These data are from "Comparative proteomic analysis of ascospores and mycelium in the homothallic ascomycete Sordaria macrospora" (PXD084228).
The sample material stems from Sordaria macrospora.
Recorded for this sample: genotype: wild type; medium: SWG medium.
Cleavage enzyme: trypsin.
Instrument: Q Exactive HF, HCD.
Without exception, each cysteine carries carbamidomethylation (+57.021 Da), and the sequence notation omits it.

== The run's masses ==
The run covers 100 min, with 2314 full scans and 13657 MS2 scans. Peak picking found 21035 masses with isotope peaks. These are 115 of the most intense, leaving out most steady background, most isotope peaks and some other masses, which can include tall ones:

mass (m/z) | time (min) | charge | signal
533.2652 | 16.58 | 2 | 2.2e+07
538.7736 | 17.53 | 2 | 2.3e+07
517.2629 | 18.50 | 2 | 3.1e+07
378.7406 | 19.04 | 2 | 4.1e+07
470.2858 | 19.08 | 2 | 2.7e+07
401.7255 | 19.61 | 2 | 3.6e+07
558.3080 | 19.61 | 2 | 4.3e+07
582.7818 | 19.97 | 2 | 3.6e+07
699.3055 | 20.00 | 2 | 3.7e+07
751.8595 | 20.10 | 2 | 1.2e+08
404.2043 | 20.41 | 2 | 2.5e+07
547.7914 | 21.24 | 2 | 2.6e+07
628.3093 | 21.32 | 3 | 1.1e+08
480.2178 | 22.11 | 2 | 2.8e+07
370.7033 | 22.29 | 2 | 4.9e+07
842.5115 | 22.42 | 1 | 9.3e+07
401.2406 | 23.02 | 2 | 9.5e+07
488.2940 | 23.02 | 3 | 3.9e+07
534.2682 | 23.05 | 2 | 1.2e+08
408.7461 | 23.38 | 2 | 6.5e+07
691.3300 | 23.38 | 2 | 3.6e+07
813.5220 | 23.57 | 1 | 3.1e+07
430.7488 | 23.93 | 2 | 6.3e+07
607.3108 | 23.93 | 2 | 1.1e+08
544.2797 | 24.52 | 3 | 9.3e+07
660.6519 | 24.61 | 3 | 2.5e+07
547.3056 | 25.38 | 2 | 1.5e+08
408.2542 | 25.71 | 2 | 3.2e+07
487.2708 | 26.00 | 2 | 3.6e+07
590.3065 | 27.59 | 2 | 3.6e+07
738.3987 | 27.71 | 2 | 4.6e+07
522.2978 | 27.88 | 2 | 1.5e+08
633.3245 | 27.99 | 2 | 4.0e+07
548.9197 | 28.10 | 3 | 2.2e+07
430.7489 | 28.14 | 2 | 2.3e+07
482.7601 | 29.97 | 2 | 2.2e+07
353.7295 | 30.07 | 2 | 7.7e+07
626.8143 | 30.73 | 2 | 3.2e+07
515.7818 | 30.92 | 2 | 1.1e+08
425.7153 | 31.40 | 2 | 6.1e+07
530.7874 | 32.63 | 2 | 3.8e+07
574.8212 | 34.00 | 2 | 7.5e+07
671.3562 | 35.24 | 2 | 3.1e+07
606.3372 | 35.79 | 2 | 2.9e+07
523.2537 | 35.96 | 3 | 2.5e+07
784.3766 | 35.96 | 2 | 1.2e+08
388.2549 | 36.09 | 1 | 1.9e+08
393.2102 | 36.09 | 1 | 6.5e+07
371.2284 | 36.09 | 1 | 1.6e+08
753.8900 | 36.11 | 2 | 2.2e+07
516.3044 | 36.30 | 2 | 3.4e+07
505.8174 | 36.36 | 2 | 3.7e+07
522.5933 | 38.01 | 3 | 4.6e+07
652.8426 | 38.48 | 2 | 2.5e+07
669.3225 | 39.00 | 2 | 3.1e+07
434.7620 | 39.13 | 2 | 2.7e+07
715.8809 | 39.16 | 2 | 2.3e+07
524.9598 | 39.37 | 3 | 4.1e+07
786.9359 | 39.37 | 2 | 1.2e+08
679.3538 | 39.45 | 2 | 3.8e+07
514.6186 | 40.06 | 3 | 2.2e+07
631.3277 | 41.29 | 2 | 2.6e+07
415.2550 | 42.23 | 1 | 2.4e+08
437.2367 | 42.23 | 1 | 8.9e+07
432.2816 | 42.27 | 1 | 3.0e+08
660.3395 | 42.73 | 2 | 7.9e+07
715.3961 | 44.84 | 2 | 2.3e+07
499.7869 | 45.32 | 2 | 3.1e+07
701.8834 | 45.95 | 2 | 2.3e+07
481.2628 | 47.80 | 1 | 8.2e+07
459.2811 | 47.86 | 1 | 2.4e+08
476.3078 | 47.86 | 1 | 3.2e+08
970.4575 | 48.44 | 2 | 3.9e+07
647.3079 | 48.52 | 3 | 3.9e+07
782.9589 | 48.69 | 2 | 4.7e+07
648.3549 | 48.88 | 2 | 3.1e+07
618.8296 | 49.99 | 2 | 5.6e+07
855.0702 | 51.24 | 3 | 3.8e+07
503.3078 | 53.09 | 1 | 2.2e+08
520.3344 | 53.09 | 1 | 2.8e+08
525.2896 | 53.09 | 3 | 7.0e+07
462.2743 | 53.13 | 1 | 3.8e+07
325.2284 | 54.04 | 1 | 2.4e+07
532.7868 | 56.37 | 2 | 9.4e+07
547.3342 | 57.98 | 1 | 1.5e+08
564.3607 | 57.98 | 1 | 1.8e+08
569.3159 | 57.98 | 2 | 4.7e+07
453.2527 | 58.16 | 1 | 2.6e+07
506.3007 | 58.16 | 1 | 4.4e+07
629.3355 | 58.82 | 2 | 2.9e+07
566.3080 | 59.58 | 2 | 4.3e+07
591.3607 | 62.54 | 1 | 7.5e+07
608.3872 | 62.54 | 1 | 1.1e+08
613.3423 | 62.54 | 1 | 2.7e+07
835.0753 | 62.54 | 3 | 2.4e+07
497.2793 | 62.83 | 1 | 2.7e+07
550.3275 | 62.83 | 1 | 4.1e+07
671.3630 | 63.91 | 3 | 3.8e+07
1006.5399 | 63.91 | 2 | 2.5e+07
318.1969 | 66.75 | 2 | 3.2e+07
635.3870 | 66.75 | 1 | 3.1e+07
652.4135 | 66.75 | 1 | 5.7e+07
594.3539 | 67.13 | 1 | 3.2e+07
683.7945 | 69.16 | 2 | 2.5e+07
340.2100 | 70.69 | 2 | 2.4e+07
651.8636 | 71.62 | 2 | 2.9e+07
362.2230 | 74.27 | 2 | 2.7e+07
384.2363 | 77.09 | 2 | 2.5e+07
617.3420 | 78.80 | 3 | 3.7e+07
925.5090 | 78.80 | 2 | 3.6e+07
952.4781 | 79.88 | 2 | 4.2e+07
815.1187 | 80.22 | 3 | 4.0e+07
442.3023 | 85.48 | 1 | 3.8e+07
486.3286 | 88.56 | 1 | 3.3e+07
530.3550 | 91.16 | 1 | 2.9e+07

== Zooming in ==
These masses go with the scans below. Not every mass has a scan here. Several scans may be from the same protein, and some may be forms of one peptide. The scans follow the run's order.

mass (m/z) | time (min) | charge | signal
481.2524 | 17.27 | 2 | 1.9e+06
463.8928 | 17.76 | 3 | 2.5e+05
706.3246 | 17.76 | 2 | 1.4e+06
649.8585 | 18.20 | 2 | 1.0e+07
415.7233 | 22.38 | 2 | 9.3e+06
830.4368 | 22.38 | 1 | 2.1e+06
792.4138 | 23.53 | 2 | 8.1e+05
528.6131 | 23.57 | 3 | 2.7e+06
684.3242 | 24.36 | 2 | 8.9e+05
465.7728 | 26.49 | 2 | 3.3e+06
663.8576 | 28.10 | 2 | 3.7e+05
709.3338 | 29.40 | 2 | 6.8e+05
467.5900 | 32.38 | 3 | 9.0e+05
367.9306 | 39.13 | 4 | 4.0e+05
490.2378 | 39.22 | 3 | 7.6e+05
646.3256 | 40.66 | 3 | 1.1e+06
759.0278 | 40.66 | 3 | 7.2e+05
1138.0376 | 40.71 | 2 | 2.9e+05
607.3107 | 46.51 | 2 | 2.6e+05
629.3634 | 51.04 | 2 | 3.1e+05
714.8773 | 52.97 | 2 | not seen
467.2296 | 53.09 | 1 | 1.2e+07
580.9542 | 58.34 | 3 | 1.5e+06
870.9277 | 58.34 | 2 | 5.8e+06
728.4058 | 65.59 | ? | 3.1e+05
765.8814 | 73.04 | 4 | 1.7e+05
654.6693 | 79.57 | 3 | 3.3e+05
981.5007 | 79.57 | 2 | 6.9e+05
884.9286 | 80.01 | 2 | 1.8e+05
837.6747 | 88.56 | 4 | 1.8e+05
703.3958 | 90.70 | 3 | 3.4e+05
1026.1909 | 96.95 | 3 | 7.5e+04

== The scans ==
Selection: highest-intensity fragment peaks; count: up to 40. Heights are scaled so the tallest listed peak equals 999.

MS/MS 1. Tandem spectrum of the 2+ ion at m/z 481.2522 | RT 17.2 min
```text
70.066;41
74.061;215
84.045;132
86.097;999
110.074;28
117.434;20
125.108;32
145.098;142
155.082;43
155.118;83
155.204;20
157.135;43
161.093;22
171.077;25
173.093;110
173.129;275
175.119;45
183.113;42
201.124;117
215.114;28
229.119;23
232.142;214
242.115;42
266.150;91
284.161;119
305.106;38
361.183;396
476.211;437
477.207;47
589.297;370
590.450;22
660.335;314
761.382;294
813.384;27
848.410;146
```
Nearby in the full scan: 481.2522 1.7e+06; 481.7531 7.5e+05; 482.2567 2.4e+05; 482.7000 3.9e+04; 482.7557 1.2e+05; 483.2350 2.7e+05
Likeliest peptide: LSTAIDEGR
Probability: 0.99
Protein: Multifunctional fusion protein (SMACR_02805, A0A8S9A1V2)
Fragment assignments:
```text
70.066;41 ?
74.061;215 imm T
84.045;132 imm E-H2O
86.097;999 imm L/I
110.074;28 ?
117.434;20 ?
125.108;32 ?
145.098;142 internal-TA-CO
155.082;43 internal-TA-H2O
155.118;83 ?
155.204;20 ?
157.135;43 ?
161.093;22 ?
171.077;25 ?
173.093;110 internal-TA
173.129;275 a2
175.119;45 y1
183.113;42 b2-H2O
201.124;117 b2
215.114;28 y2-NH3
229.119;23 internal-ID
232.142;214 y2
242.115;42 ?
266.150;91 ?
284.161;119 b3-H2O
305.106;38 ?
361.183;396 y3
476.211;437 y4
477.207;47 ?
589.297;370 y5
590.450;22 ?
660.335;314 y6
761.382;294 y7
813.384;27 ?
848.410;146 y8
```

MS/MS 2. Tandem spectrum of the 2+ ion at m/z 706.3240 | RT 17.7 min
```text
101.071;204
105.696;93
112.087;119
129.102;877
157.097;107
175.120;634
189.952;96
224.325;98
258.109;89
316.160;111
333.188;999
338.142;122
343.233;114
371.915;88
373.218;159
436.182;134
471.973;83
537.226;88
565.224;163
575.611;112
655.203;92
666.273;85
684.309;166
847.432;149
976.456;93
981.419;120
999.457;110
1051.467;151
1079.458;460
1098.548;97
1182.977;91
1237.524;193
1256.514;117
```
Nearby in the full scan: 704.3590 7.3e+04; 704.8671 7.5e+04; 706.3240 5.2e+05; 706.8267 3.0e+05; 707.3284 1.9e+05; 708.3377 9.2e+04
Likeliest peptide: not identified

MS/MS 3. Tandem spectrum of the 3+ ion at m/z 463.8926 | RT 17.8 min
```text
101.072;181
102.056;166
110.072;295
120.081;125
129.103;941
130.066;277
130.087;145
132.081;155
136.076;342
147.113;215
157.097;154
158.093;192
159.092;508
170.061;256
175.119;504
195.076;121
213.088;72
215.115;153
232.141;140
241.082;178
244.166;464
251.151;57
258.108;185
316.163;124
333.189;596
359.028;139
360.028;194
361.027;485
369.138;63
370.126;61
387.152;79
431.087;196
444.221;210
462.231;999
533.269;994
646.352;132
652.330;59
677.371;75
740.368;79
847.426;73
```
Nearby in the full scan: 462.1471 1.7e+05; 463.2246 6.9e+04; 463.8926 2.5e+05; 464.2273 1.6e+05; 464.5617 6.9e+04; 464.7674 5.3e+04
Likeliest peptide: GVQEESNLAETGR
Probability: 0.99
Protein: ATP synthase subunit alpha (SMACR_05959, A0A8S8ZW40)
Fragment assignments:
```text
101.072;181 imm Q
102.056;166 imm E
110.072;295 ?
120.081;125 ?
129.103;941 a2
130.066;277 ?
130.087;145 ?
132.081;155 ?
136.076;342 ?
147.113;215 ?
157.097;154 b2
158.093;192 y1-NH3
159.092;508 ?
170.061;256 ?
175.119;504 y1
195.076;121 ?
213.088;72 ?
215.115;153 y2-NH3
232.141;140 y2
241.082;178 ?
244.166;464 ?
251.151;57 ?
258.108;185 internal-QE
316.163;124 y3-NH3
333.189;596 y3
359.028;139 ?
360.028;194 ?
361.027;485 ?
369.138;63 internal-QEE-H2O
370.126;61 ?
387.152;79 internal-QEE
431.087;196 ?
444.221;210 y4-H2O
462.231;999 y4
533.269;994 y5
646.352;132 y6
652.330;59 ?
677.371;75 ?
740.368;79 ?
847.426;73 y8
```

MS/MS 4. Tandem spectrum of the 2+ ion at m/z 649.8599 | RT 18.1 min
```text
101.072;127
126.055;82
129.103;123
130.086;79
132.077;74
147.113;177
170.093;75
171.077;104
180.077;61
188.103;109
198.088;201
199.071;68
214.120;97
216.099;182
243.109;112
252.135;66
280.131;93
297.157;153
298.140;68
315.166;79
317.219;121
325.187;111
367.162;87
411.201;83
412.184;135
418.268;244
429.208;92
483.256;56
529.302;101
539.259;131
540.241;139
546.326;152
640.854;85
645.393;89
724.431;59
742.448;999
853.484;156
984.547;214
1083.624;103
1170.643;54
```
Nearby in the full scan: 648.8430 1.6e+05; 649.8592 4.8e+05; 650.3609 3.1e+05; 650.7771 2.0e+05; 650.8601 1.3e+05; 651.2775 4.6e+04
Likeliest peptide: QSVNQPVQTGLK
Probability: 0.99
Protein: ATP synthase subunit alpha (SMACR_05959, A0A8S8ZW40)
Fragment assignments:
```text
101.072;127 a1
126.055;82 ?
129.103;123 y1-H2O
130.086;79 y1-NH3
132.077;74 ?
147.113;177 y1
170.093;75 ?
171.077;104 ?
180.077;61 ?
188.103;109 a2
198.088;201 b2-H2O
199.071;68 b2-NH3
214.120;97 internal-VN
216.099;182 b2
243.109;112 internal-NQ
252.135;66 ?
280.131;93 ?
297.157;153 b3-H2O
298.140;68 b3-NH3
315.166;79 b3
317.219;121 y3
325.187;111 internal-QPV
367.162;87 ?
411.201;83 b4-H2O
412.184;135 b4-NH3
418.268;244 y4
429.208;92 b4
483.256;56 internal-PVQTG
529.302;101 y5-NH3
539.259;131 b5-H2O
540.241;139 b5-NH3
546.326;152 y5
640.854;85 parent-H2O(2+)
645.393;89 y6
724.431;59 y7-H2O
742.448;999 y7
853.484;156 y8-NH3
984.547;214 y9
1083.624;103 y10
1170.643;54 y11
```

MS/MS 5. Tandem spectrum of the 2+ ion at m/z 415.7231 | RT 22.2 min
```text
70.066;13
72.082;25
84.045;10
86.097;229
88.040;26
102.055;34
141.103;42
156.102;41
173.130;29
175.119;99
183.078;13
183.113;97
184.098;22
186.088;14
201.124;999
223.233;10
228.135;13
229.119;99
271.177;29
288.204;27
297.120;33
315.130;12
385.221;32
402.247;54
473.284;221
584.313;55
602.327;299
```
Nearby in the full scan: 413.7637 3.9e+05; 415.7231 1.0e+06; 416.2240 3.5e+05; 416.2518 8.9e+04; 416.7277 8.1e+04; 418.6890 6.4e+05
Likeliest peptide: DLEANLR
Probability: 0.99
Protein: ATP synthase subunit alpha (SMACR_05959, A0A8S8ZW40)
Fragment assignments:
```text
70.066;13 ?
72.082;25 ?
84.045;10 imm E-H2O
86.097;229 imm L/I
88.040;26 a1
102.055;34 imm E
141.103;42 ?
156.102;41 ?
173.130;29 ?
175.119;99 y1
183.078;13 ?
183.113;97 ?
184.098;22 ?
186.088;14 internal-AN
201.124;999 a2
223.233;10 ?
228.135;13 internal-NL
229.119;99 b2
271.177;29 y2-NH3
288.204;27 y2
297.120;33 internal-EAN-H2O
315.130;12 internal-EAN
385.221;32 y3-NH3
402.247;54 y3
473.284;221 y4
584.313;55 y5-H2O
602.327;299 y5
```

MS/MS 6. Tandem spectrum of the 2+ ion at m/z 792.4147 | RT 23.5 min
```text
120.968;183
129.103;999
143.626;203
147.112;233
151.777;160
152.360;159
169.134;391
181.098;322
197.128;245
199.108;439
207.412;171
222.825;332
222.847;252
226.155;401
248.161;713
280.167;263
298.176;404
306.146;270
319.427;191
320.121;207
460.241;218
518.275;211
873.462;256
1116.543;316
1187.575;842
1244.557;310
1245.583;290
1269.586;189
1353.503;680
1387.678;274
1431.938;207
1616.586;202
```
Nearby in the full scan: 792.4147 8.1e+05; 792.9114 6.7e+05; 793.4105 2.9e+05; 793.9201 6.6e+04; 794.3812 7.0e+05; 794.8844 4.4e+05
Likeliest peptide: VPTVANELNQHYAK
Probability: 0.99
Protein: Multifunctional fusion protein (SMACR_02805, A0A8S9A1V2)
Fragment assignments:
```text
120.968;183 ?
129.103;999 y1-H2O
143.626;203 ?
147.112;233 y1
151.777;160 ?
152.360;159 ?
169.134;391 a2
181.098;322 ?
197.128;245 b2
199.108;439 ?
207.412;171 ?
222.825;332 ?
222.847;252 ?
226.155;401 ?
248.161;713 ?
280.167;263 b3-H2O
298.176;404 b3
306.146;270 ?
319.427;191 ?
320.121;207 ?
460.241;218 ?
518.275;211 y4
873.462;256 y7
1116.543;316 y9
1187.575;842 y10
1244.557;310 ?
1245.583;290 ?
1269.586;189 ?
1353.503;680 ?
1387.678;274 y12
1431.938;207 ?
1616.586;202 ?
```

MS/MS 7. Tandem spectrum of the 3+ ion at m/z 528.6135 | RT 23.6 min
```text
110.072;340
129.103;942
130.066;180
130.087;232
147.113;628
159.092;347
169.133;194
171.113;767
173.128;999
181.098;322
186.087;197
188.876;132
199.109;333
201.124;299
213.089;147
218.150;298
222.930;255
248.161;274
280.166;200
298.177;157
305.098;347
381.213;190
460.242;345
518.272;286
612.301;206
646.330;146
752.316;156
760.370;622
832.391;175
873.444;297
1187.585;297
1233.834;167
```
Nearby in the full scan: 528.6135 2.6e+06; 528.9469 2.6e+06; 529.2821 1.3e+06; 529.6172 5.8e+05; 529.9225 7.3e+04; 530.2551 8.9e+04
Same neutral mass as scan 6, in a different charge state and at about the same time. Shared peaks include scan 6's b3, y1, y4 and y10.
Likeliest peptide: VPTVANELNQHYAK
Probability: 0.99
Protein: Multifunctional fusion protein (SMACR_02805, A0A8S9A1V2)
Fragment assignments:
```text
110.072;340 imm H
129.103;942 y1-H2O
130.066;180 ?
130.087;232 y1-NH3
147.113;628 y1
159.092;347 ?
169.133;194 a2
171.113;767 ?
173.128;999 ?
181.098;322 ?
186.087;197 ?
188.876;132 ?
199.109;333 ?
201.124;299 y2-NH3
213.089;147 ?
218.150;298 y2
222.930;255 ?
248.161;274 ?
280.166;200 b3-H2O
298.177;157 b3
305.098;347 ?
381.213;190 y3
460.242;345 ?
518.272;286 y4
612.301;206 internal-PTVANE
646.330;146 y5
752.316;156 ?
760.370;622 y6
832.391;175 ?
873.444;297 ?
1187.585;297 y10
1233.834;167 ?
```

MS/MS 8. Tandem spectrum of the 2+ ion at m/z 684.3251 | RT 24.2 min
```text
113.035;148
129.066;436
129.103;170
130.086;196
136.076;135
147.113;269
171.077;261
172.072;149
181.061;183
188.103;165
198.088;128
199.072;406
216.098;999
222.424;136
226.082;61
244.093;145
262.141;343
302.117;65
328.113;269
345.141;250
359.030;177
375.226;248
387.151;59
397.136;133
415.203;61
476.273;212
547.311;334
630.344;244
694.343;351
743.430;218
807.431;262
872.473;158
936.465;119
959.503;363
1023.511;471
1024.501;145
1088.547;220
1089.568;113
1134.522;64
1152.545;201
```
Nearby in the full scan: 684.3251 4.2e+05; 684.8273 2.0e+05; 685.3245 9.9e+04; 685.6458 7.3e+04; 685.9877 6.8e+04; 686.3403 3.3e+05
Likeliest peptide: TNESEIM[Oxidation]ATIDK
Probability: 0.99
Protein: ATP synthase subunit alpha (SMACR_05959, A0A8S8ZW40)
Fragment assignments:
```text
113.035;148 ?
129.066;436 ?
129.103;170 y1-H2O
130.086;196 y1-NH3
136.076;135 ?
147.113;269 y1
171.077;261 ?
172.072;149 ?
181.061;183 ?
188.103;165 a2
198.088;128 b2-H2O
199.072;406 b2-NH3
216.098;999 b2
222.424;136 ?
226.082;61 internal-NE-H2O
244.093;145 internal-NE
262.141;343 y2
302.117;65 ?
328.113;269 b3-NH3
345.141;250 b3
359.030;177 ?
375.226;248 y3
387.151;59 ?
397.136;133 ?
415.203;61 ?
476.273;212 y4
547.311;334 y5
630.344;244 y6-CH4SO
694.343;351 y6
743.430;218 y7-CH4SO
807.431;262 y7
872.473;158 y8-CH4SO
936.465;119 y8
959.503;363 y9-CH4SO
1023.511;471 y9
1024.501;145 ?
1088.547;220 y10-CH4SO
1089.568;113 ?
1134.522;64 y10-H2O
1152.545;201 y10
```

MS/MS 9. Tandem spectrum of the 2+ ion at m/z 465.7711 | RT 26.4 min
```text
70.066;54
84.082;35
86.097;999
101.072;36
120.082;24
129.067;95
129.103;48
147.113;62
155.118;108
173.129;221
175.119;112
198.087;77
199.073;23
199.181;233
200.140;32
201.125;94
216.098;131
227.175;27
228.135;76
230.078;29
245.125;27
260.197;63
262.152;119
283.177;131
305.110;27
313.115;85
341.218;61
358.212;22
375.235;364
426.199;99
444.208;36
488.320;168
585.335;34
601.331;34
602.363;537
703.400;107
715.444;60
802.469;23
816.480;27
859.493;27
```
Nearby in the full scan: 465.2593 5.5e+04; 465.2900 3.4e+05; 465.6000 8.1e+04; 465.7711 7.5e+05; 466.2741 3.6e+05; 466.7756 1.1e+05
Likeliest peptide: AGSINILSR
Probability: 0.99
Protein: Multifunctional fusion protein (SMACR_02805, A0A8S9A1V2)
Fragment assignments:
```text
70.066;54 ?
84.082;35 ?
86.097;999 imm L/I
101.072;36 a2
120.082;24 ?
129.067;95 b2
129.103;48 ?
147.113;62 ?
155.118;108 ?
173.129;221 internal-SI-CO
175.119;112 y1
198.087;77 b3-H2O
199.073;23 ?
199.181;233 internal-IL-CO
200.140;32 internal-IN-CO
201.125;94 internal-SI
216.098;131 b3
227.175;27 internal-IL
228.135;76 internal-IN
230.078;29 ?
245.125;27 y2-NH3
260.197;63 ?
262.152;119 y2
283.177;131 ?
305.110;27 ?
313.115;85 ?
341.218;61 internal-INI
358.212;22 y3-NH3
375.235;364 y3
426.199;99 b5-NH3
444.208;36 ?
488.320;168 y4
585.335;34 y5-NH3
601.331;34 ?
602.363;537 y5
703.400;107 ?
715.444;60 y6
802.469;23 y7
816.480;27 ?
859.493;27 y8
```

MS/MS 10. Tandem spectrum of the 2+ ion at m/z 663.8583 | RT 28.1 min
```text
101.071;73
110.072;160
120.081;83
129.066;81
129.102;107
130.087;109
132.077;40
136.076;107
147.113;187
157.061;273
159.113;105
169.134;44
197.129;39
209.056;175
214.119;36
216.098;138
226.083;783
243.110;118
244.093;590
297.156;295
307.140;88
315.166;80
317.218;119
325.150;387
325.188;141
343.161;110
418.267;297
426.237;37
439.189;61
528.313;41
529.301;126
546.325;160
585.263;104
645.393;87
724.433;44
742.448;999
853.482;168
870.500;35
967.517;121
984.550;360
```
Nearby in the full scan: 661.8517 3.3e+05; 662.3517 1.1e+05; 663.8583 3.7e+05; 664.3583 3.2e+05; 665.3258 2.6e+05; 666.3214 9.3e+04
Relative to scan 4, this peptide measures about 28.00 Da heavier. Recurring here: that scan's y1, y3, y4, y5, y6, y7 and y9. Moved by the same mass: that scan's b2 to 244.093, b3 to 343.161.
Likeliest peptide: [Formyl]-QSVNQPVQTGLK
Probability: 0.90
Protein: ATP synthase subunit alpha (SMACR_05959, A0A8S8ZW40)
Fragment assignments:
```text
101.071;73 imm Q
110.072;160 ?
120.081;83 ?
129.066;81 a1
129.102;107 y1-H2O
130.087;109 y1-NH3
132.077;40 ?
136.076;107 ?
147.113;187 y1
157.061;273 b1
159.113;105 ?
169.134;44 internal-PV-CO
197.129;39 internal-PV
209.056;175 ?
214.119;36 internal-VN
216.098;138 a2
226.083;783 b2-H2O
243.110;118 internal-NQ
244.093;590 b2
297.156;295 ?
307.140;88 ?
315.166;80 a3
317.218;119 y3
325.150;387 b3-H2O
325.188;141 internal-QPV
343.161;110 b3
418.267;297 y4
426.237;37 internal-PVQT
439.189;61 ?
528.313;41 y5-H2O
529.301;126 y5-NH3
546.325;160 y5
585.263;104 b5
645.393;87 y6
724.433;44 y7-H2O
742.448;999 y7
853.482;168 y8-NH3
870.500;35 y8
967.517;121 y9-NH3
984.550;360 y9
```

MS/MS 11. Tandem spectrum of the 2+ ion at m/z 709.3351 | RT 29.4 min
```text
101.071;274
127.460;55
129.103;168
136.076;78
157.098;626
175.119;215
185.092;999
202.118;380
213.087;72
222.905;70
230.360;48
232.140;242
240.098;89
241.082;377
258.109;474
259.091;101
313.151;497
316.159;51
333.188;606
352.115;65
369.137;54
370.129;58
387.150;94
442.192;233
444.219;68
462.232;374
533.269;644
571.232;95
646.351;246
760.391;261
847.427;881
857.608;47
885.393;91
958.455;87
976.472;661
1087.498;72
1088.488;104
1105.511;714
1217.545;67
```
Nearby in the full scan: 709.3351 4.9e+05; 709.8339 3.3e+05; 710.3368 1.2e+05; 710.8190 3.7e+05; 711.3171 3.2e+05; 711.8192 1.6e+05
Against scan 3, this peptide measures about 28.00 Da heavier. Shared peaks include scan 3's y1, y2, y3, y4, y5, y6 and y8. Shifted by that mass: scan 3's b2 to 185.092.
Likeliest peptide: [Formyl]-GVQEESNLAETGR
Probability: 0.90
Protein: ATP synthase subunit alpha (SMACR_05959, A0A8S8ZW40)
Fragment assignments:
```text
101.071;274 imm Q
127.460;55 ?
129.103;168 ?
136.076;78 ?
157.098;626 a2
175.119;215 y1
185.092;999 b2
202.118;380 ?
213.087;72 ?
222.905;70 ?
230.360;48 ?
232.140;242 y2
240.098;89 internal-QE-H2O
241.082;377 internal-EE-H2O
258.109;474 internal-QE
259.091;101 internal-EE
313.151;497 b3
316.159;51 y3-NH3
333.188;606 y3
352.115;65 ?
369.137;54 ?
370.129;58 ?
387.150;94 internal-QEE
442.192;233 b4
444.219;68 y4-H2O
462.232;374 y4
533.269;644 y5
571.232;95 b5
646.351;246 y6
760.391;261 y7
847.427;881 y8
857.608;47 ?
885.393;91 b8
958.455;87 y9-H2O
976.472;661 y9
1087.498;72 y10-H2O
1088.488;104 y10-NH3
1105.511;714 y10
1217.545;67 ?
```

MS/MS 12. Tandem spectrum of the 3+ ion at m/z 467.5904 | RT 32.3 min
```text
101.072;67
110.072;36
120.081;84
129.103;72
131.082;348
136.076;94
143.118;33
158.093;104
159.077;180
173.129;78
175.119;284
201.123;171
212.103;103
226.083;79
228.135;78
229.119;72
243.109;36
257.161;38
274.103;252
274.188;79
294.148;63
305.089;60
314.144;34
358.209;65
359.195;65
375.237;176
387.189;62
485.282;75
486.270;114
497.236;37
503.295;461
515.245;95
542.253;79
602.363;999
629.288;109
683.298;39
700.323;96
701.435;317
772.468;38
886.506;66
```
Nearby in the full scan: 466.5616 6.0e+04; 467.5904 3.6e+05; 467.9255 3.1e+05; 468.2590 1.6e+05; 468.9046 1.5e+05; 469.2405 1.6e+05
Likeliest peptide: SADLQNAVVQTVR
Probability: 0.99
Protein: Multifunctional fusion protein (SMACR_02805, A0A8S9A1V2)
Fragment assignments:
```text
101.072;67 imm Q
110.072;36 ?
120.081;84 ?
129.103;72 ?
131.082;348 a2
136.076;94 ?
143.118;33 ?
158.093;104 y1-NH3
159.077;180 b2
173.129;78 internal-TV-CO
175.119;284 y1
201.123;171 internal-TV
212.103;103 ?
226.083;79 ?
228.135;78 internal-VQ
229.119;72 internal-DL
243.109;36 internal-QN
257.161;38 y2-NH3
274.103;252 b3
274.188;79 y2
294.148;63 ?
305.089;60 ?
314.144;34 internal-QNA
358.209;65 y3-NH3
359.195;65 a4
375.237;176 y3
387.189;62 b4
485.282;75 y4-H2O
486.270;114 y4-NH3
497.236;37 b5-H2O
503.295;461 y4
515.245;95 b5
542.253;79 ?
602.363;999 y5
629.288;109 b6
683.298;39 b7-NH3
700.323;96 b7
701.435;317 y6
772.468;38 y7
886.506;66 y8
```

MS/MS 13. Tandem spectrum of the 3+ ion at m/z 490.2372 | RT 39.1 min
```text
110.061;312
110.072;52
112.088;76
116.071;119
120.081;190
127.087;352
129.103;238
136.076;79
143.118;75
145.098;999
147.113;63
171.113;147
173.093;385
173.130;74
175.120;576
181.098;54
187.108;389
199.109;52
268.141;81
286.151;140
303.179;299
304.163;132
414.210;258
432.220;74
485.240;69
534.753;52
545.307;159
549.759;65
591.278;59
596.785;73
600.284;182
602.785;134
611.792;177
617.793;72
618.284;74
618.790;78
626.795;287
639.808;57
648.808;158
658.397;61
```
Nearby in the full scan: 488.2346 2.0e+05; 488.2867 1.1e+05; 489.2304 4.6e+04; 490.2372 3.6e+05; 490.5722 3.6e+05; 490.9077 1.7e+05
Likeliest peptide: ATPTEVSSILEQR and a calcium ion in place of two protons (+37.947 Da), position not fixed by the fragments
Probability: 0.90
Protein: ATP synthase subunit alpha (SMACR_05959, A0A8S8ZW40)
Fragment assignments:
```text
110.061;312 ?
110.072;52 ?
112.088;76 imm R-NH3
116.071;119 ?
120.081;190 ?
127.087;352 ?
129.103;238 ?
136.076;79 ?
143.118;75 ?
145.098;999 a2
147.113;63 ?
171.113;147 internal-TP-CO
173.093;385 b2
173.130;74 ?
175.120;576 y1
181.098;54 internal-TP-H2O
187.108;389 internal-VS
199.109;52 internal-TP
268.141;81 ?
286.151;140 y2-NH3
303.179;299 y2
304.163;132 ?
414.210;258 y3-H2O
432.220;74 y3
485.240;69 ?
534.753;52 ?
545.307;159 y4
549.759;65 y9(2+)
591.278;59 y10-H2O(2+)
596.785;73 ?
600.284;182 y10(2+)
602.785;134 ?
611.792;177 ?
617.793;72 ?
618.284;74 ?
618.790;78 ?
626.795;287 ?
639.808;57 y11-H2O(2+)
648.808;158 y11(2+)
658.397;61 y5
```

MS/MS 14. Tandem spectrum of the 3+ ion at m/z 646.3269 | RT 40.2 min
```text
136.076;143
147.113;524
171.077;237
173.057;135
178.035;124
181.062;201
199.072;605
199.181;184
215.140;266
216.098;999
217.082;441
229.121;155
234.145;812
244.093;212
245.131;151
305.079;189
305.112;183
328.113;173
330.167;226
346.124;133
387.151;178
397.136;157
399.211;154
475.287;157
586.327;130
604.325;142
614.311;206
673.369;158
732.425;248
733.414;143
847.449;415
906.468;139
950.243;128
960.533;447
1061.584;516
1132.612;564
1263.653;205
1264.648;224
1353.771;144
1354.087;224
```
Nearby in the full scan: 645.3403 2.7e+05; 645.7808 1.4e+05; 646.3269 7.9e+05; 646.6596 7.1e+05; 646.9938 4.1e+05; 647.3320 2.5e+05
Compared with scan 8, this peptide measures about 569.32 Da heavier. Recurring here: scan 8's b2 and y1. Shifted by that mass: scan 8's y6 to 1263.653 (y12 here).
Likeliest peptide: TNESEIMATIDKEGAISK
Probability: 0.99
Protein: ATP synthase subunit alpha (SMACR_05959, A0A8S8ZW40)
Fragment assignments:
```text
136.076;143 ?
147.113;524 y1
171.077;237 ?
173.057;135 ?
178.035;124 ?
181.062;201 ?
199.072;605 b2-NH3
199.181;184 ?
215.140;266 internal-TI
216.098;999 b2
217.082;441 internal-ES
229.121;155 ?
234.145;812 y2
244.093;212 internal-NE
245.131;151 internal-IM
305.079;189 ?
305.112;183 ?
328.113;173 b3-NH3
330.167;226 internal-SEI
346.124;133 internal-ESE
387.151;178 ?
397.136;157 ?
399.211;154 ?
475.287;157 y5
586.327;130 y6-H2O
604.325;142 y6
614.311;206 ?
673.369;158 ?
732.425;248 y7
733.414;143 ?
847.449;415 y8
906.468;139 ?
950.243;128 ?
960.533;447 y9
1061.584;516 y10
1132.612;564 y11
1263.653;205 y12
1264.648;224 y12 13C
1353.771;144 ?
1354.087;224 ?
```

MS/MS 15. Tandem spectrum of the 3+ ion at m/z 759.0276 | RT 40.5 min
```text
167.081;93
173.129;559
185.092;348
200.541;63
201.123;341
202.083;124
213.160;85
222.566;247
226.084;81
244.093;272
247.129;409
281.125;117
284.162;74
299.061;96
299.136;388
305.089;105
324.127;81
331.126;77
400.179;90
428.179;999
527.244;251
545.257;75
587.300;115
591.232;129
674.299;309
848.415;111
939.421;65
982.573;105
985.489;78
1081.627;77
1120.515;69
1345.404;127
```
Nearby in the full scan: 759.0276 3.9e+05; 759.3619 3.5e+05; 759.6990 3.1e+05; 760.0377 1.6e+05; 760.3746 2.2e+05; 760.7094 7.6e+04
Likeliest peptide: SIKEEFNSTTTVTYPSNEVE
Probability: 0.90
Protein: Multifunctional fusion protein (SMACR_02805, A0A8S9A1V2)
Fragment assignments:
```text
167.081;93 ?
173.129;559 a2
185.092;348 ?
200.541;63 ?
201.123;341 b2
202.083;124 ?
213.160;85 ?
222.566;247 ?
226.084;81 ?
244.093;272 ?
247.129;409 y2
281.125;117 internal-PSN-H2O
284.162;74 ?
299.061;96 ?
299.136;388 internal-PSN
305.089;105 ?
324.127;81 ?
331.126;77 internal-SNE
400.179;90 ?
428.179;999 internal-PSNE
527.244;251 internal-PSNEV
545.257;75 ?
587.300;115 b5
591.232;129 ?
674.299;309 y6
848.415;111 b7
939.421;65 ?
982.573;105 ?
985.489;78 ?
1081.627;77 ?
1120.515;69 b10-NH3
1345.404;127 ?
```

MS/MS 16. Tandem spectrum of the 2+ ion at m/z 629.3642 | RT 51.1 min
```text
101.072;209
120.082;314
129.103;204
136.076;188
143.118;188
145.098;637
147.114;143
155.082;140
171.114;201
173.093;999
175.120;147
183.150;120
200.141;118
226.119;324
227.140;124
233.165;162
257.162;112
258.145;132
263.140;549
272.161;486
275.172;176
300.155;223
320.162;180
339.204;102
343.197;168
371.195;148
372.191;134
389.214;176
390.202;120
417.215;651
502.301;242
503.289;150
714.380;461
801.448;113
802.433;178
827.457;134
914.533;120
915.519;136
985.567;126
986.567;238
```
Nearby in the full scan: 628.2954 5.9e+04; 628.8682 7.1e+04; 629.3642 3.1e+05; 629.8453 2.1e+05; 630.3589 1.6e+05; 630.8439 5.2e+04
Likeliest peptide: TAVALDAILNQK selected as M+1
Probability: 0.85
Protein: ATP synthase subunit alpha (SMACR_05959, A0A8S8ZW40)
Fragment assignments:
```text
101.072;209 imm Q
120.082;314 ?
129.103;204 y1-H2O
136.076;188 ?
143.118;188 internal-AV-CO
145.098;637 a2
147.114;143 y1
155.082;140 b2-H2O
171.114;201 internal-AV
173.093;999 b2
175.120;147 ?
183.150;120 ?
200.141;118 ?
226.119;324 ?
227.140;124 ?
233.165;162 ?
257.162;112 y2-H2O
258.145;132 y2-NH3
263.140;549 ?
272.161;486 b3
275.172;176 y2
300.155;223 internal-ALD
320.162;180 ?
339.204;102 ?
343.197;168 b4
371.195;148 internal-ALDA
372.191;134 y3-NH3
389.214;176 y3
390.202;120 ?
417.215;651 ?
502.301;242 y4
503.289;150 ?
714.380;461 ?
801.448;113 y7
802.433;178 ?
827.457;134 ?
914.533;120 y8
915.519;136 ?
985.567;126 y9
986.567;238 y9 13C
```

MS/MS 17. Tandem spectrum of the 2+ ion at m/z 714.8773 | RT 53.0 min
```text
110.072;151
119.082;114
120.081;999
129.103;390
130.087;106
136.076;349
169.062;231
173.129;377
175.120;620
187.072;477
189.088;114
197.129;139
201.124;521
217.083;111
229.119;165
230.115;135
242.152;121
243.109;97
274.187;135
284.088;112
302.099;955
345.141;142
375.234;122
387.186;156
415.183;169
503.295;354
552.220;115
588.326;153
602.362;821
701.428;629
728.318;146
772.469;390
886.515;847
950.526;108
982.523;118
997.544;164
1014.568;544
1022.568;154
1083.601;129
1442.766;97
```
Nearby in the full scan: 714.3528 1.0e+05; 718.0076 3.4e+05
Relative to scan 12, the neutral mass is about 27.99 Da heavier. Shared peaks include that scan's y1, y2, y3, y4, y5, y6, y7 and y8. Moved by the same mass: scan 12's b2 to 187.072, b3 to 302.099, b4 to 415.183, b7 to 728.318.
Likeliest peptide: [Formyl]-SADLQNAVVQTVR
Probability: 0.80
Other possibilities: S[Formyl]ADLQNAVVQTVR 0.10
These differ only in where the modification sits.
Protein: Multifunctional fusion protein (SMACR_02805, A0A8S9A1V2)
Fragment assignments, assuming the first:
```text
110.072;151 ?
119.082;114 ?
120.081;999 ?
129.103;390 ?
130.087;106 ?
136.076;349 ?
169.062;231 b2-H2O
173.129;377 internal-TV-CO
175.120;620 y1
187.072;477 b2
189.088;114 ?
197.129;139 ?
201.124;521 internal-TV
217.083;111 ?
229.119;165 internal-DL
230.115;135 internal-QT
242.152;121 internal-LQ
243.109;97 internal-QN
274.187;135 y2
284.088;112 b3-H2O
302.099;955 b3
345.141;142 ?
375.234;122 y3
387.186;156 a4
415.183;169 b4
503.295;354 y4
552.220;115 ?
588.326;153 ?
602.362;821 y5
701.428;629 y6
728.318;146 b7
772.469;390 y7
886.515;847 y8
950.526;108 ?
982.523;118 ?
997.544;164 y9-NH3
1014.568;544 y9
1022.568;154 ?
1083.601;129 ?
1442.766;97 ?
```

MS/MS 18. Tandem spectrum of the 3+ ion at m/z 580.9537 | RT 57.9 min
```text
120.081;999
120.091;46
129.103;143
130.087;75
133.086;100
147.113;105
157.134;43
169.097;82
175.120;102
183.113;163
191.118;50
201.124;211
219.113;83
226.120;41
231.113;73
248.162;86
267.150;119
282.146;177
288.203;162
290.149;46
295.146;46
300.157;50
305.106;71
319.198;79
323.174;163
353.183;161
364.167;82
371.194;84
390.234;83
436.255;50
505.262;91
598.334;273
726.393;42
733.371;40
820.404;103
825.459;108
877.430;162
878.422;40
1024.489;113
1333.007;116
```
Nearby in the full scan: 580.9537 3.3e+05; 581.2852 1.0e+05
Likeliest peptide: EVAAFAQFGSDLDAATK
Probability: 0.99
Protein: ATP synthase subunit alpha (SMACR_05959, A0A8S8ZW40)
Fragment assignments:
```text
120.081;999 imm F
120.091;46 ?
129.103;143 y1-H2O
130.087;75 y1-NH3
133.086;100 ?
147.113;105 y1
157.134;43 ?
169.097;82 ?
175.120;102 ?
183.113;163 ?
191.118;50 internal-AF-CO
201.124;211 a2
219.113;83 internal-AF
226.120;41 ?
231.113;73 ?
248.162;86 y2
267.150;119 ?
282.146;177 b3-H2O
288.203;162 ?
290.149;46 internal-AAF
295.146;46 ?
300.157;50 b3
305.106;71 ?
319.198;79 y3
323.174;163 ?
353.183;161 b4-H2O
364.167;82 ?
371.194;84 b4
390.234;83 y4
436.255;50 ?
505.262;91 y5
598.334;273 ?
726.393;42 ?
733.371;40 y7
820.404;103 y8
825.459;108 ?
877.430;162 y9
878.422;40 ?
1024.489;113 y10
1333.007;116 ?
```

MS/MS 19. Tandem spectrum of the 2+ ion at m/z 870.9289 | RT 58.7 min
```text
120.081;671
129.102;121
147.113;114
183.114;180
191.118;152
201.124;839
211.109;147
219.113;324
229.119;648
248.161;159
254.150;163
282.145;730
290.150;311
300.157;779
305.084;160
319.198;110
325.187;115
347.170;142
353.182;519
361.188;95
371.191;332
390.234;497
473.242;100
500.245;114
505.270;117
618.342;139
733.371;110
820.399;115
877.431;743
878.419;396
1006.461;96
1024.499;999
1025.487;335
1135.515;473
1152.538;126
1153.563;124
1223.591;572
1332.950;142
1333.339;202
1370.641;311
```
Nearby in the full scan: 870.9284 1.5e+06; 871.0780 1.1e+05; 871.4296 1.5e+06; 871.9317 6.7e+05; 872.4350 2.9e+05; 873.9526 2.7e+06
The same neutral mass as scan 18, at another charge. Shared peaks include that scan's y2, y3, y4, y5, y7, y8, y9 and y10.
Likeliest peptide: EVAAFAQFGSDLDAATK
Probability: 0.99
Protein: ATP synthase subunit alpha (SMACR_05959, A0A8S8ZW40)
Fragment assignments:
```text
120.081;671 imm F
129.102;121 y1-H2O
147.113;114 y1
183.114;180 ?
191.118;152 internal-AF-CO
201.124;839 a2
211.109;147 b2-H2O
219.113;324 internal-AF
229.119;648 b2
248.161;159 y2
254.150;163 ?
282.145;730 b3-H2O
290.150;311 internal-AAF
300.157;779 b3
305.084;160 ?
319.198;110 y3
325.187;115 ?
347.170;142 internal-FAQ
353.182;519 b4-H2O
361.188;95 internal-AAFA
371.191;332 b4
390.234;497 y4
473.242;100 ?
500.245;114 b5-H2O
505.270;117 y5
618.342;139 y6
733.371;110 y7
820.399;115 y8
877.431;743 y9
878.419;396 ?
1006.461;96 ?
1024.499;999 y10
1025.487;335 ?
1135.515;473 y11-NH3
1152.538;126 y11
1153.563;124 ?
1223.591;572 y12
1332.950;142 ?
1333.339;202 ?
1370.641;311 y13
```

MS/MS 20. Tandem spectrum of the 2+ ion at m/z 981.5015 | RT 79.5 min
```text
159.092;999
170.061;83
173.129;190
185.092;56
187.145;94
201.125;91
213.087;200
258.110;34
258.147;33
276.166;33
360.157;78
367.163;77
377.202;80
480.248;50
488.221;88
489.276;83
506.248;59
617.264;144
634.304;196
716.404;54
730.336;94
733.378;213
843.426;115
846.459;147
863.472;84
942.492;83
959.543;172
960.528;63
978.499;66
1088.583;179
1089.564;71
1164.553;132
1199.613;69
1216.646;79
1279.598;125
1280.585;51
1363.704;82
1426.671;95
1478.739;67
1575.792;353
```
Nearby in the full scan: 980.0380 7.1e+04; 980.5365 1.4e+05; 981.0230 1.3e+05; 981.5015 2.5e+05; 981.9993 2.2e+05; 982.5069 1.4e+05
Likeliest peptide: SIWPDFQELLVQETEK
Probability: 0.99
Protein: Multifunctional fusion protein (SMACR_02805, A0A8S9A1V2)
Fragment assignments:
```text
159.092;999 imm W
170.061;83 ?
173.129;190 a2
185.092;56 internal-PD-CO
187.145;94 ?
201.125;91 b2
213.087;200 internal-PD
258.110;34 internal-QE
258.147;33 y2-H2O
276.166;33 ?
360.157;78 internal-PDF
367.163;77 ?
377.202;80 y3
480.248;50 ?
488.221;88 ?
489.276;83 ?
506.248;59 y4
617.264;144 ?
634.304;196 y5
716.404;54 ?
730.336;94 ?
733.378;213 y6
843.426;115 ?
846.459;147 y7
863.472;84 ?
942.492;83 ?
959.543;172 y8
960.528;63 ?
978.499;66 ?
1088.583;179 y9
1089.564;71 ?
1164.553;132 ?
1199.613;69 y10-NH3
1216.646;79 y10
1279.598;125 ?
1280.585;51 ?
1363.704;82 y11
1426.671;95 ?
1478.739;67 y12
1575.792;353 y13
```
Another precursor seems to contribute: TLSSGAQTTIEIDSLFDGEDFNINVTR (3+), giving y2 = 276.166 | y4 = 489.276 | y6 = 716.404 | y7 = 863.472 | y8 = 978.499 | y11 = 1279.598 | y12 = 1426.671

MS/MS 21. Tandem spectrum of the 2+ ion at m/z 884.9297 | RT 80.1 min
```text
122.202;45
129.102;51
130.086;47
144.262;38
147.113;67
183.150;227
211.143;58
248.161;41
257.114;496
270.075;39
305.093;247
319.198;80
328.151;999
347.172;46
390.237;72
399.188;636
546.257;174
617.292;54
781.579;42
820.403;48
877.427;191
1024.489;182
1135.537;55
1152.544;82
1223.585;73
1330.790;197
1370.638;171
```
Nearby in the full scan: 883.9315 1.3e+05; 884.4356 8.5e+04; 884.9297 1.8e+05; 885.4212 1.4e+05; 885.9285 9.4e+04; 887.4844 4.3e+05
Against scan 19, this peptide measures about 28.00 Da heavier. Shared peaks include scan 19's y2, y3, y4, y8, y9, y10, y11 and y12. Moved by the same mass: scan 19's b2 to 257.114, b3 to 328.151, b4 to 399.188.
Likeliest peptide: [Formyl]-EVAAFAQFGSDLDAATK
Probability: 0.90
Protein: ATP synthase subunit alpha (SMACR_05959, A0A8S8ZW40)
Fragment assignments:
```text
122.202;45 ?
129.102;51 y1-H2O
130.086;47 y1-NH3
144.262;38 ?
147.113;67 y1
183.150;227 ?
211.143;58 ?
248.161;41 y2
257.114;496 b2
270.075;39 ?
305.093;247 ?
319.198;80 y3
328.151;999 b3
347.172;46 internal-FAQ
390.237;72 y4
399.188;636 b4
546.257;174 b5
617.292;54 b6
781.579;42 ?
820.403;48 y8
877.427;191 y9
1024.489;182 y10
1135.537;55 y11-NH3
1152.544;82 y11
1223.585;73 y12
1330.790;197 ?
1370.638;171 ?
```

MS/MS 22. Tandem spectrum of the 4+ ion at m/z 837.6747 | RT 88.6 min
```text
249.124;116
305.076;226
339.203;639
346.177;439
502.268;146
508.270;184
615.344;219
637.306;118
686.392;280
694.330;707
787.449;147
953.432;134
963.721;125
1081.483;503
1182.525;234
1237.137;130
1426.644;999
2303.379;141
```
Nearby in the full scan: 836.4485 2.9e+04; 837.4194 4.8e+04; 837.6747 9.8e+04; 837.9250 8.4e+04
Likeliest peptide: YSIVVAATASEAAPLQYLAPFTGACVGEWFR selected as M+2
Probability: 0.55
Protein: ATP synthase subunit alpha (SMACR_05959, A0A8S8ZW40), if the peptide is right
Fragment assignments:
```text
249.124;116 internal-FT
305.076;226 ?
339.203;639 internal-PLQ
346.177;439 b3-H2O
502.268;146 ?
508.270;184 y3
615.344;219 b6-H2O
637.306;118 y4
686.392;280 b7-H2O
694.330;707 y5
787.449;147 b8-H2O
953.432;134 y7
963.721;125 ?
1081.483;503 y9
1182.525;234 y10
1237.137;130 ?
1426.644;999 y12
2303.379;141 ?
```

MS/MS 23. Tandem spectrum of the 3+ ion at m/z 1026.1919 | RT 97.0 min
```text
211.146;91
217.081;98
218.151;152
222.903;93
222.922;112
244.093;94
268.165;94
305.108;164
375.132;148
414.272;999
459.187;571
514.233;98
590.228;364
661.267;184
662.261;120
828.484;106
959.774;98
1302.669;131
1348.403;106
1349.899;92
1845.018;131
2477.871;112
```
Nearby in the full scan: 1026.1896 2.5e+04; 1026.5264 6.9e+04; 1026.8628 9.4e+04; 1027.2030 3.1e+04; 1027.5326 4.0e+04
Likeliest peptide: [Gln->pyro-Glu]-QYSPMAVNEMVPLIFAGVNGFLDSVPVAK
Probability: 0.60
Protein: ATP synthase subunit alpha (SMACR_05959, A0A8S8ZW40), if the peptide is right
Fragment assignments:
```text
211.146;91 internal-PL
217.081;98 ?
218.151;152 y2
222.903;93 ?
222.922;112 ?
244.093;94 internal-NE
268.165;94 internal-PVA
305.108;164 ?
375.132;148 internal-NEM
414.272;999 y4
459.187;571 b4
514.233;98 ?
590.228;364 b5
661.267;184 b6
662.261;120 ?
828.484;106 y8
959.774;98 ?
1302.669;131 ?
1348.403;106 ?
1349.899;92 ?
1845.018;131 ?
2477.871;112 ?
```

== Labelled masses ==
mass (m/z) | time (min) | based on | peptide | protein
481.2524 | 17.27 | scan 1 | LSTAIDEGR | Multifunctional fusion protein (A0A8S9A1V2)
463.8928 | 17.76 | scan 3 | GVQEESNLAETGR | ATP synthase subunit alpha (A0A8S8ZW40)
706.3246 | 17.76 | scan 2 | unknown | -
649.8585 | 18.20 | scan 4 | QSVNQPVQTGLK | ATP synthase subunit alpha (A0A8S8ZW40)
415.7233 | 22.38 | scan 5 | DLEANLR | ATP synthase subunit alpha (A0A8S8ZW40)
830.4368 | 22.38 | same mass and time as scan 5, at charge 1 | DLEANLR | ATP synthase subunit alpha (A0A8S8ZW40)
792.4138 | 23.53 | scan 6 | VPTVANELNQHYAK | Multifunctional fusion protein (A0A8S9A1V2)
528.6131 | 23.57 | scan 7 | VPTVANELNQHYAK | Multifunctional fusion protein (A0A8S9A1V2)
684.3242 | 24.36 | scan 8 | TNESEIM[Oxidation]ATIDK | ATP synthase subunit alpha (A0A8S8ZW40)
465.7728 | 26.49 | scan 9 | AGSINILSR | Multifunctional fusion protein (A0A8S9A1V2)
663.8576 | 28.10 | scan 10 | [Formyl]-QSVNQPVQTGLK | ATP synthase subunit alpha (A0A8S8ZW40)
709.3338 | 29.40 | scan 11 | [Formyl]-GVQEESNLAETGR | ATP synthase subunit alpha (A0A8S8ZW40)
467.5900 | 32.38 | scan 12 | SADLQNAVVQTVR | Multifunctional fusion protein (A0A8S9A1V2)
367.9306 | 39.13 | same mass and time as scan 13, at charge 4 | ATPTEVSSILEQR plus a calcium ion in place of two protons (+37.947 Da), site not determined | ATP synthase subunit alpha (A0A8S8ZW40)
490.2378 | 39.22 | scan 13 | ATPTEVSSILEQR + a calcium ion in place of two protons (+37.947 Da) (site open) | ATP synthase subunit alpha (A0A8S8ZW40)
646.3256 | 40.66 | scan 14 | TNESEIMATIDKEGAISK | ATP synthase subunit alpha (A0A8S8ZW40)
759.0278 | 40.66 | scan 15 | SIKEEFNSTTTVTYPSNEVE | Multifunctional fusion protein (A0A8S9A1V2)
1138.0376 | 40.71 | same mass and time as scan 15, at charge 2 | SIKEEFNSTTTVTYPSNEVE | Multifunctional fusion protein (A0A8S9A1V2)
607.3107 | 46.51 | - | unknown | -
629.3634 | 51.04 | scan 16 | TAVALDAILNQK selected as M+1 | ATP synthase subunit alpha (A0A8S8ZW40)
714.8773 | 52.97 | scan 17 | [Formyl]-SADLQNAVVQTVR (site uncertain) | Multifunctional fusion protein (A0A8S9A1V2)
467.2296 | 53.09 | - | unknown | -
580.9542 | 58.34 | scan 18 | EVAAFAQFGSDLDAATK | ATP synthase subunit alpha (A0A8S8ZW40)
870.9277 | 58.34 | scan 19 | EVAAFAQFGSDLDAATK | ATP synthase subunit alpha (A0A8S8ZW40)
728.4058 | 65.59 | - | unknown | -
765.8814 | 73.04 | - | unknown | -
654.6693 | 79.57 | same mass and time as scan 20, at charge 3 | SIWPDFQELLVQETEK | Multifunctional fusion protein (A0A8S9A1V2)
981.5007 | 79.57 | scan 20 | SIWPDFQELLVQETEK | Multifunctional fusion protein (A0A8S9A1V2)
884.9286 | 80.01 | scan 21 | [Formyl]-EVAAFAQFGSDLDAATK | ATP synthase subunit alpha (A0A8S8ZW40)
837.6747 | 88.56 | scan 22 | YSIVVAATASEAAPLQYLAPFTGACVGEWFR selected as M+2 (uncertain) | ATP synthase subunit alpha (A0A8S8ZW40), if the peptide is right
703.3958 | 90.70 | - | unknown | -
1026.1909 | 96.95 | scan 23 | [Gln->pyro-Glu]-QYSPMAVNEMVPLIFAGVNGFLDSVPVAK (uncertain) | ATP synthase subunit alpha (A0A8S8ZW40), if the peptide is right

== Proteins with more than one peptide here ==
- Scans 1, 6, 7, 9, 12, 15, 17 and 20: 6 peptides of Multifunctional fusion protein (SMACR_02805, A0A8S9A1V2). These scans cover residues 57-70, 358-370, 391-406, 431-439, 565-573 and 579-598 of its 598 residues.
- Scans 3, 4, 5, 8, 10, 11, 13, 14, 16, 18, 19 and 21: 8 peptides of ATP synthase subunit alpha (SMACR_05959, A0A8S8ZW40). These scans cover residues 44-56, 59-71, 181-192, 217-228, 440-456 and 515-539 of its 551 residues. Scans 22 and 23 may belong here too.